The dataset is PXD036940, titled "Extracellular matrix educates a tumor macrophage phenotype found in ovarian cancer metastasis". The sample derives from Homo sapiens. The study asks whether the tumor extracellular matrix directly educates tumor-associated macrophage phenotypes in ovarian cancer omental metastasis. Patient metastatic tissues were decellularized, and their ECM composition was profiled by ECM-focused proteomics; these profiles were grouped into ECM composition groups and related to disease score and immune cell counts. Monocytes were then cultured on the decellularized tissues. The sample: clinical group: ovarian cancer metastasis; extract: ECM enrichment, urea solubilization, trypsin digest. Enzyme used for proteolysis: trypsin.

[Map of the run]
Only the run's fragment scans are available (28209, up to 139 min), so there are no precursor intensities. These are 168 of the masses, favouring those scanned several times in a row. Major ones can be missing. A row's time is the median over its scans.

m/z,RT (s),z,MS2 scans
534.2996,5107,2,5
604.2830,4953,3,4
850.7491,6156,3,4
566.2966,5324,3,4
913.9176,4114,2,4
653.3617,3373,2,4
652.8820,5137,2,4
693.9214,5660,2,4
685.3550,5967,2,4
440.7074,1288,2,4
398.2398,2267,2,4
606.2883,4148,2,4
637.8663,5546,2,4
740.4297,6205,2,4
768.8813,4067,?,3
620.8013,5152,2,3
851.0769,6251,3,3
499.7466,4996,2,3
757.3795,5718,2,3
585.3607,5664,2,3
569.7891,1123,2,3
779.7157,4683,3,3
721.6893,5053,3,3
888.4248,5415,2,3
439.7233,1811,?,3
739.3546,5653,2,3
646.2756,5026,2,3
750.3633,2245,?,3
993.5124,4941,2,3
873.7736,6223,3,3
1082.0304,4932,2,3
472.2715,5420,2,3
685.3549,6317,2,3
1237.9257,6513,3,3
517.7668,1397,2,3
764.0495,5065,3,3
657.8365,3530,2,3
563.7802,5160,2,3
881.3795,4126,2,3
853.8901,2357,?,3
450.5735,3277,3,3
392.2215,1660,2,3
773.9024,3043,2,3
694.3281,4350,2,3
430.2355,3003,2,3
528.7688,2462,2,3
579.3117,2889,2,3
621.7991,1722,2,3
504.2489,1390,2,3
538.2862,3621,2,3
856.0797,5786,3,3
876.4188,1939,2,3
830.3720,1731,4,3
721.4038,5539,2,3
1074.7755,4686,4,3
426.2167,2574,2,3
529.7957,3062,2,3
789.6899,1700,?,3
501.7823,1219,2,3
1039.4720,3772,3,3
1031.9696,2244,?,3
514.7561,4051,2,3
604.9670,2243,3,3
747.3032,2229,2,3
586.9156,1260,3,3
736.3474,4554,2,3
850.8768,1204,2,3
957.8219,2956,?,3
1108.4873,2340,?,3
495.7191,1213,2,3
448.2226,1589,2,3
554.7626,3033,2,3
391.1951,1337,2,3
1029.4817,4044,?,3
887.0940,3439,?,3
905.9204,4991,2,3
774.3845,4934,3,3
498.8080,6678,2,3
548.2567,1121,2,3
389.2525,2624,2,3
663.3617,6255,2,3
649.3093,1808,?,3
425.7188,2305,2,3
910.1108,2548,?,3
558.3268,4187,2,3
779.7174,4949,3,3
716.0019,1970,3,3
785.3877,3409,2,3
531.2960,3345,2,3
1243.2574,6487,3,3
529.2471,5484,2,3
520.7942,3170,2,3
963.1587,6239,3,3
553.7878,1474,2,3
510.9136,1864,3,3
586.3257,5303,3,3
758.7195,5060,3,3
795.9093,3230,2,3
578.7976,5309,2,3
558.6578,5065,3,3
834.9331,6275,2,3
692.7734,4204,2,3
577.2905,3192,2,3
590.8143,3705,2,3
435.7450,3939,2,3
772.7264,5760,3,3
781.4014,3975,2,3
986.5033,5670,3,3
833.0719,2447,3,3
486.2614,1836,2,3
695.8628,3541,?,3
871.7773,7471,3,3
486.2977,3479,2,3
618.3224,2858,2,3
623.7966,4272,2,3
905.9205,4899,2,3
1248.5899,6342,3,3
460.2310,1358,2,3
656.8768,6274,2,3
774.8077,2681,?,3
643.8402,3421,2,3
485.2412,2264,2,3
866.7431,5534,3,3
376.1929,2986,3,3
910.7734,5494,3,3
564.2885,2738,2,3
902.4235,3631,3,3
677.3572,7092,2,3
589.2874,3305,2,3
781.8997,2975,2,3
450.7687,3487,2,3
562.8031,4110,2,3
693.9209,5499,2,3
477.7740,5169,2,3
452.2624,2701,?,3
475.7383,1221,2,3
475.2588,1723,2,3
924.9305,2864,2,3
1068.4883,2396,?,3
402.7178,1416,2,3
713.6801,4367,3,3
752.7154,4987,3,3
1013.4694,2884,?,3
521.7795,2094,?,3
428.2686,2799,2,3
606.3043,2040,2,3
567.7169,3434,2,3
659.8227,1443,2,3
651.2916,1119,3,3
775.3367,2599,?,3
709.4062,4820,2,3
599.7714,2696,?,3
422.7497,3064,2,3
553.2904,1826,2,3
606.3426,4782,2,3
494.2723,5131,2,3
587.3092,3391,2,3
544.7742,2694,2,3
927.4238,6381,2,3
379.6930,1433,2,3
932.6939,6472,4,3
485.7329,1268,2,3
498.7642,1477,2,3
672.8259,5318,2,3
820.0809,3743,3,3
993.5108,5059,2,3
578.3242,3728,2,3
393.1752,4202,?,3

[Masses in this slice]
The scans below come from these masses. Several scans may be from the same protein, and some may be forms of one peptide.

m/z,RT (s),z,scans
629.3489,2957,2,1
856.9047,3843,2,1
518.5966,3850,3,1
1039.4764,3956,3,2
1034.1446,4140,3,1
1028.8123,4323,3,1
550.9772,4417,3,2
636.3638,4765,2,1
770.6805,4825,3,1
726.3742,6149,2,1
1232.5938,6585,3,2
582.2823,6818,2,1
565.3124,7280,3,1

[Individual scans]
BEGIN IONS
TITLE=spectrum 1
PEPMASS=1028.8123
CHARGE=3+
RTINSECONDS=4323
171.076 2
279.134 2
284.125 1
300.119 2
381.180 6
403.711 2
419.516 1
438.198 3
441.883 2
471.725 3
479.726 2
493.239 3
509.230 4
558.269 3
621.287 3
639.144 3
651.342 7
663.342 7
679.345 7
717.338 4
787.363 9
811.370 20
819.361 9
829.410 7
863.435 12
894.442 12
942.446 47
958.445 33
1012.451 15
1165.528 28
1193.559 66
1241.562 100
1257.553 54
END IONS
Sequence: GLP[Oxidation]GPP[Oxidation]GAP[Oxidation]GPQGFQGPPGEP[Oxidation]GEPGASGPM[Oxidation]GPR (confidence 20%); else GLP[Oxidation]GPPGAP[Oxidation]GPQGFQGPP[Oxidation]GEP[Oxidation]GEPGASGPM[Oxidation]GPR (confidence 10%)
The site of the modification is ambiguous.
Interpreted peaks under the best match:
y(7)	717.338
y(10)	942.446
y(10)++	471.725
y(13)	1241.562
y(13)++	621.287
y(17)++	811.370
b(8)	679.345
internal PGE	284.125
internal GEP[Oxidation]	300.119
internal P[Oxidation]GPP[Oxidation]	381.180
internal P[Oxidation]GPP[Oxidation]G	438.198
internal PQGFQ	558.269

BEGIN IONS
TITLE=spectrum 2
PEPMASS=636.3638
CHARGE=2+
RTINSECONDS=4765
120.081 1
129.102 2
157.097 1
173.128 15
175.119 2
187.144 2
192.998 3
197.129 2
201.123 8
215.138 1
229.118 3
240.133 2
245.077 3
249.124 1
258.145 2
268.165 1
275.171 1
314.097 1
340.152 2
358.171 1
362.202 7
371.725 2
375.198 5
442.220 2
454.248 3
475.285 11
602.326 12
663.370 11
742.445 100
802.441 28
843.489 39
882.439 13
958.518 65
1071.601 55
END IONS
Sequence: SIIDTPGILSGAK (confidence 99%)
Interpreted peaks:
y(3)	275.171
y(4)	362.202
y(5)	475.285
y(8)	742.445
y(8)++	371.725
y(9)	843.489
y(10)	958.518
y(11)	1071.601
b(2)	201.123
y(1)-H2O	129.102
y(3)-NH3	258.145
a(2)	173.128
internal ID	229.118
internal PGI	268.165

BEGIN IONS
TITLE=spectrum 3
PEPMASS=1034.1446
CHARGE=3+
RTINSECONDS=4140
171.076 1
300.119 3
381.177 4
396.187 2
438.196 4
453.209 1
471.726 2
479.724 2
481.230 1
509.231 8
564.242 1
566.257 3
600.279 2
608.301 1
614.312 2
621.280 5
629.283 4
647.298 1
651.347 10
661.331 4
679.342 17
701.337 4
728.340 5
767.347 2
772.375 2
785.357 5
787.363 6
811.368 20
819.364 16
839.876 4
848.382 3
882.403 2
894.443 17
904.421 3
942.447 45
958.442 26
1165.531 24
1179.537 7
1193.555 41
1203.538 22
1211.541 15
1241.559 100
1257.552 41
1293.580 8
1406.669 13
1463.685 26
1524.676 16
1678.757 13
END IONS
Sequence: GLP[Oxidation]GPP[Oxidation]GAP[Oxidation]GP[Oxidation]QGFQGPPGEP[Oxidation]GEP[Oxidation]GASGPMGPR (confidence 30%)
Interpreted peaks:
y(6)	614.312
y(7)	701.337
y(8)	772.375
y(10)	942.447
y(10)++	471.726
y(13)	1241.559
y(13)++	621.280
y(16)	1524.676
y(17)++	811.368
y(18)	1678.757
y(18)++	839.876
y(25)++	1211.541
b(7)	608.301
b(8)	679.342
b(8)-H2O	661.331
a(8)	651.347
internal P[Oxidation]G	171.076
internal GEP[Oxidation]	300.119
internal P[Oxidation]GPP[Oxidation]	381.177
internal P[Oxidation]GPP[Oxidation]G	438.196

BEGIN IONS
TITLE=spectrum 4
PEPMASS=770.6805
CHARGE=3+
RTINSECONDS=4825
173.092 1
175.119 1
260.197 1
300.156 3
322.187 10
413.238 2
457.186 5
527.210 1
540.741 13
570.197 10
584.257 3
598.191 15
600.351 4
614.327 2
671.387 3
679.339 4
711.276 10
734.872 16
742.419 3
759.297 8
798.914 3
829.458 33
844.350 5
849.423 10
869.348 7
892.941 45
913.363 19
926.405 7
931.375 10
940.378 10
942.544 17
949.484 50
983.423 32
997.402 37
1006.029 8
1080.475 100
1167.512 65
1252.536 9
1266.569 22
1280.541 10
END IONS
Sequence: TAAGDEGGGQSLVSPGSC[Carbamidomethyl]LEDFR (confidence 99%)
Interpreted peaks:
y(1)	175.119
y(2)	322.187
y(5)	679.339
y(7)	926.405
y(8)	983.423
y(9)	1080.475
y(9)++	540.741
y(10)	1167.512
y(10)++	584.257
y(11)	1266.569
b(2)	173.092
b(11)	931.375
b(6)-H2O	527.210
b(11)-H2O	913.363

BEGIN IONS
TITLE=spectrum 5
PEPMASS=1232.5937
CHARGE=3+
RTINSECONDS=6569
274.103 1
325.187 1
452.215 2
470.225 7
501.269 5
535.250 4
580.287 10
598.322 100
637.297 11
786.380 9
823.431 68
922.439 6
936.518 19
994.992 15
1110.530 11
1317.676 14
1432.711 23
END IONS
Sequence: TGDAGPVGPP[Oxidation]GP[Oxidation]P[Oxidation]GPPGPPGPPSAGFDFSFLPQPPQEK (confidence 15%); else TGDAGPVGPPGP[Oxidation]P[Oxidation]GPP[Oxidation]GPPGPPSAGFDFSFLPQPPQEK (confidence 5%); else TGDAGPVGPPGP[Oxidation]P[Oxidation]GPPGPP[Oxidation]GPPSAGFDFSFLPQPPQEK (confidence 5%)
The site of the modification is ambiguous.
Interpreted peaks under the best match:
y(4)	501.269
y(5)	598.322
y(7)	823.431
y(8)	936.518
y(11)	1317.676
y(12)	1432.711
y(18)++	994.992
b(3)	274.103
b(11)	922.439
b(8)-H2O	637.297
internal AGPV	325.187
internal PPQE	452.215
internal P[Oxidation]P[Oxidation]GPPG	535.250

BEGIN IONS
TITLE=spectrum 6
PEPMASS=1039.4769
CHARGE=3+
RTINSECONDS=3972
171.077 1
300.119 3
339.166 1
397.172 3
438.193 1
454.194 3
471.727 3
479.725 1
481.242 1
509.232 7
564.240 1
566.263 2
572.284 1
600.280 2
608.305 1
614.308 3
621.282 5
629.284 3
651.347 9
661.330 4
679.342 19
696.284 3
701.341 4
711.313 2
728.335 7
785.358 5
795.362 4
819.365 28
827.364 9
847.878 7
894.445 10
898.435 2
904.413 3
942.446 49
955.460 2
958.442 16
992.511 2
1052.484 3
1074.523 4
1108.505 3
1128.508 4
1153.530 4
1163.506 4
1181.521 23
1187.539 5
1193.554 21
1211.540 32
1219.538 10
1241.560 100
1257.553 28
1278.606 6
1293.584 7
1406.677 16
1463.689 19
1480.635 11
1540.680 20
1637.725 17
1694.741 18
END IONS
Sequence: GLP[Oxidation]GP[Oxidation]PGAP[Oxidation]GP[Oxidation]QGFQGPP[Oxidation]GEP[Oxidation]GEP[Oxidation]GASGPMGPR (confidence 40%)
Interpreted peaks:
y(6)	614.308
y(7)	701.341
y(10)	942.446
y(10)++	471.727
y(12)	1128.508
y(13)	1241.560
y(13)++	621.282
y(16)	1540.680
y(17)	1637.725
y(17)++	819.365
y(18)	1694.741
y(18)++	847.878
y(25)++	1219.538
b(7)	608.305
b(8)	679.342
b(8)-H2O	661.330
a(8)	651.347
internal P[Oxidation]G	171.077
internal P[Oxidation]GE	300.119
internal P[Oxidation]PGA	339.166
internal PP[Oxidation]GE	397.172
internal P[Oxidation]GP[Oxidation]PGA	509.232

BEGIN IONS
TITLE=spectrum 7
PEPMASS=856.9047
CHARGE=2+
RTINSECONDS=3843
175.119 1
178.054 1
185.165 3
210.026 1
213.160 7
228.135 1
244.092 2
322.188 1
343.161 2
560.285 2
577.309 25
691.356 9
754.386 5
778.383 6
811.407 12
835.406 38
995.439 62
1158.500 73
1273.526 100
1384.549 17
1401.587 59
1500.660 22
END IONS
Sequence: VLVQDYC[Carbamidomethyl]GSNPGTFR (confidence 99%)
Interpreted peaks:
y(1)	175.119
y(2)	322.188
y(5)	577.309
y(6)	691.356
y(7)	778.383
y(8)	835.406
y(9)	995.439
y(10)	1158.500
y(11)	1273.526
y(12)	1401.587
y(13)	1500.660
b(2)	213.160
y(5)-NH3	560.285
y(12)-NH3	1384.549
a(2)	185.165
internal VQ	228.135
internal QD	244.092
internal VQD	343.161

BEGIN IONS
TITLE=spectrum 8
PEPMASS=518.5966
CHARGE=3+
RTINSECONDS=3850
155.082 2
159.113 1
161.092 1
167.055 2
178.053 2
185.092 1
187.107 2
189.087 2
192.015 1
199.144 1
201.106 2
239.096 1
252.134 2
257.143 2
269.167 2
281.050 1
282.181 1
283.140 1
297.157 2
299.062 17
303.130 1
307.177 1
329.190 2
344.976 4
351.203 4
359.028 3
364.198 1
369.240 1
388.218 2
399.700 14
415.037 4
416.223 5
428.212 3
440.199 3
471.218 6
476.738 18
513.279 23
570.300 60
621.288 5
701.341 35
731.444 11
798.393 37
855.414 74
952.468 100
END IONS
Sequence: STGGISVPGPMGPSGPR (confidence 99%)
Interpreted peaks:
y(3)	329.190
y(4)	416.223
y(5)	513.279
y(5)++	257.143
y(6)	570.300
y(7)	701.341
y(8)	798.393
y(8)++	399.700
y(9)	855.414
y(9)++	428.212
y(10)	952.468
y(10)++	476.738
b(2)	189.087
b(4)	303.130
a(2)	161.092
internal PG	155.082
internal SV-CO	159.113
internal PS	185.092
internal SV	187.107
internal PGP	252.134
internal VPGP	351.203
internal PGPMG	440.199

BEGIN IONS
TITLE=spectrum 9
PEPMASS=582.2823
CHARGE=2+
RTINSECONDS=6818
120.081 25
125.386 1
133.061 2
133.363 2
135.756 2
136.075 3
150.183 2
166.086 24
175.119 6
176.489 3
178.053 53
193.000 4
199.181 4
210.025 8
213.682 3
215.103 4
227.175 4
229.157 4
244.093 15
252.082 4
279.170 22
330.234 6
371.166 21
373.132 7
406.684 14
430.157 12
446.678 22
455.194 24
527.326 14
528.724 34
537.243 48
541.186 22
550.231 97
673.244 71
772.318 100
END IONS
Sequence: DQEGQDVLLF (confidence 99%)
Interpreted peaks:
y(1)	166.086
y(2)	279.170
b(2)	244.093
b(3)	373.132
b(4)	430.157
b(6)	673.244
b(7)	772.318
b(5)-NH3	541.186
internal LL-CO	199.181
internal DV	215.103
internal LL	227.175
imm(F)	120.081

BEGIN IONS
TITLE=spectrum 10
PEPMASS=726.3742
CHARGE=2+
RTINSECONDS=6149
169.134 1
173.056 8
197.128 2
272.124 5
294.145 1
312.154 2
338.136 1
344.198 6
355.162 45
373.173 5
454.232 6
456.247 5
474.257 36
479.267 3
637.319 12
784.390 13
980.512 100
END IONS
Sequence: [Carbamyl]-EVTVPVFYPTEK (confidence 90%)
Interpreted peaks:
y(4)	474.257
y(5)	637.319
y(6)	784.390
y(8)	980.512
b(1)	173.056
b(2)	272.124
b(3)	373.173
y(4)-H2O	456.247
b(3)-H2O	355.162
b(4)-H2O	454.232
internal VP-CO	169.134
internal VP	197.128
internal PVF	344.198

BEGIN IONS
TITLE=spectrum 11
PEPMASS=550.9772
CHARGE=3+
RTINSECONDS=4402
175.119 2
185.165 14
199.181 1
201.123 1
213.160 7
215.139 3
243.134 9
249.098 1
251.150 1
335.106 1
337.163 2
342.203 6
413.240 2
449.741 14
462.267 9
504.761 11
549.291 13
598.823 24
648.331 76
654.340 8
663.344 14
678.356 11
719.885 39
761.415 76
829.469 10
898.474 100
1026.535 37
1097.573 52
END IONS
Sequence: LVLEVAQHLGESTVR (confidence 99%)
Interpreted peaks:
y(1)	175.119
y(4)	462.267
y(6)	648.331
y(7)	761.415
y(8)	898.474
y(8)++	449.741
y(9)	1026.535
y(10)	1097.573
y(10)++	549.291
y(11)++	598.823
y(12)++	663.344
y(13)++	719.885
b(2)	213.160
y(9)-H2O++	504.761
y(12)-H2O++	654.340
a(2)	185.165
internal TV	201.123
internal LE-CO	215.139
internal LE	243.134
internal HL	251.150
internal AQH	337.163
internal VLE	342.203
internal LEVA	413.240

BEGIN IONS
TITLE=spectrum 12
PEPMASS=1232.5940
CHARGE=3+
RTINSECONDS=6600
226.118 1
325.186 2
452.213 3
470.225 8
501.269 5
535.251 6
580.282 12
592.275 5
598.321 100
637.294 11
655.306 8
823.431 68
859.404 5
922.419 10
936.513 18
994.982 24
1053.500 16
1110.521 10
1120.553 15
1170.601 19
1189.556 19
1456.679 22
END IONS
Sequence: TGDAGPVGPP[Oxidation]GP[Oxidation]PGP[Oxidation]PGPPGPPSAGFDFSFLPQPPQEK (confidence 10%); else TGDAGPVGP[Oxidation]PGPP[Oxidation]GP[Oxidation]PGPPGPPSAGFDFSFLPQPPQEK (confidence 10%); else TGDAGPVGP[Oxidation]PGP[Oxidation]PGPP[Oxidation]GPPGPPSAGFDFSFLPQPPQEK (confidence 10%)
The site of the modification is ambiguous.
Interpreted peaks under the best match:
y(4)	501.269
y(5)	598.321
y(7)	823.431
y(8)	936.513
y(10)	1170.601
y(18)++	994.982
y(21)++	1120.553
b(8)	655.306
b(11)	922.419
b(14)	1189.556
b(17)	1456.679
b(7)-H2O	580.282
b(8)-H2O	637.294
internal PQ	226.118
internal AGPV	325.186
internal PPQE	452.213
internal PP[Oxidation]GP[Oxidation]PG	535.251

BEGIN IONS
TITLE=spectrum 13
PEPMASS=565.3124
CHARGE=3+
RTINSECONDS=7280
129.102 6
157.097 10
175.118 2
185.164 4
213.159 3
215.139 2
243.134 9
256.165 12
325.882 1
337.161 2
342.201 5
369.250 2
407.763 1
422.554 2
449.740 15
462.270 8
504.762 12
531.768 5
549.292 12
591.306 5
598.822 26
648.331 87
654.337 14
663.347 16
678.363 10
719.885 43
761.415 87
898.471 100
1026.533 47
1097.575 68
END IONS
Against scan 11, the neutral mass is about 43.01 Da heavier. Recurring here: that scan's y(8), y(8)++, y(9), y(10), y(10)++, y(11)++, y(12)++ and y(13)++. Shifted by that mass: that scan's b(2) to 256.165.
Sequence: [Carbamyl]-LVLEVAQHLGESTVR (confidence 85%)
Interpreted peaks:
y(1)	175.118
y(4)	462.270
y(5)	591.306
y(6)	648.331
y(7)	761.415
y(8)	898.471
y(8)++	449.740
y(9)	1026.533
y(10)	1097.575
y(10)++	549.292
y(11)++	598.822
y(12)++	663.347
y(13)++	719.885
b(1)	157.097
b(2)	256.165
b(3)	369.250
y(9)-H2O++	504.762
y(12)-H2O++	654.337
a(1)	129.102
internal VL-CO	185.164
internal VL	213.159
internal LE-CO	215.139
internal LE	243.134
internal AQH	337.161
internal VLE	342.201

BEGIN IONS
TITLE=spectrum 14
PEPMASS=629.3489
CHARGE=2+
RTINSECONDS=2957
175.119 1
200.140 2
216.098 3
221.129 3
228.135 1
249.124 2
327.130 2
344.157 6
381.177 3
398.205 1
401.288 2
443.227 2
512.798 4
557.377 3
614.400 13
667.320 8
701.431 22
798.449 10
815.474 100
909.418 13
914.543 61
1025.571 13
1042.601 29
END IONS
Sequence: TNQVNSGGVLLR (confidence 99%)
Interpreted peaks:
y(1)	175.119
y(3)	401.288
y(5)	557.377
y(6)	614.400
y(7)	701.431
y(8)	815.474
y(9)	914.543
y(10)	1042.601
b(2)	216.098
b(3)	344.157
b(4)	443.227
y(8)-NH3	798.449
y(10)-NH3	1025.571
y(10)-H2O++	512.798
b(3)-NH3	327.130
internal QV-CO	200.140
internal QV	228.135

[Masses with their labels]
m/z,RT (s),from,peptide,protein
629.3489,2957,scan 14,TNQVNSGGVLLR,C1QC
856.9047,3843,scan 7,VLVQDYC[Carbamidomethyl]GSNPGTFR,VWF
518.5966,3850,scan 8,STGGISVPGPMGPSGPR,COL1A1
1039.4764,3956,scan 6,GLP[Oxidation]GP[Oxidation]PGAP[Oxidation]GP[Oxidation]QGFQGPP[Oxidation]GEP[Oxidation]GEP[Oxidation]GASGPMGPR (only a guess),"COL1A1, if the peptide is right"
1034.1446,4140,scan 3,GLP[Oxidation]GPP[Oxidation]GAP[Oxidation]GP[Oxidation]QGFQGPPGEP[Oxidation]GEP[Oxidation]GASGPMGPR (only a guess),"COL1A1, if the peptide is right"
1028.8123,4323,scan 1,GLP[Oxidation]GPP[Oxidation]GAP[Oxidation]GPQGFQGPPGEP[Oxidation]GEPGASGPM[Oxidation]GPR (only a guess),"COL1A1, if the peptide is right"
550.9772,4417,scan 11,LVLEVAQHLGESTVR,ATP5F1B
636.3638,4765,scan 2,SIIDTPGILSGAK,EHD2
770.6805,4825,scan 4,TAAGDEGGGQSLVSPGSC[Carbamidomethyl]LEDFR,COL4A2
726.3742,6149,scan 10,[Carbamyl]-EVTVPVFYPTEK,MCAM
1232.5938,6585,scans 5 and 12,TGDAGPVGPP[Oxidation]GP[Oxidation]P[Oxidation]GPPGPPGPPSAGFDFSFLPQPPQEK (only a guess),"COL1A1, if the peptide is right"
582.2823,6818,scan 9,DQEGQDVLLF,ATP5F1B
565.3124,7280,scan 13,[Carbamyl]-LVLEVAQHLGESTVR,ATP5F1B

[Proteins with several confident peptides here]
- Scans 9, 11 and 13: 2 peptides of ATP synthase F(1) complex subunit beta, mitochondrial (ATP5F1B, P06576). These scans cover residues 95-109 and 295-304 of its 529 residues.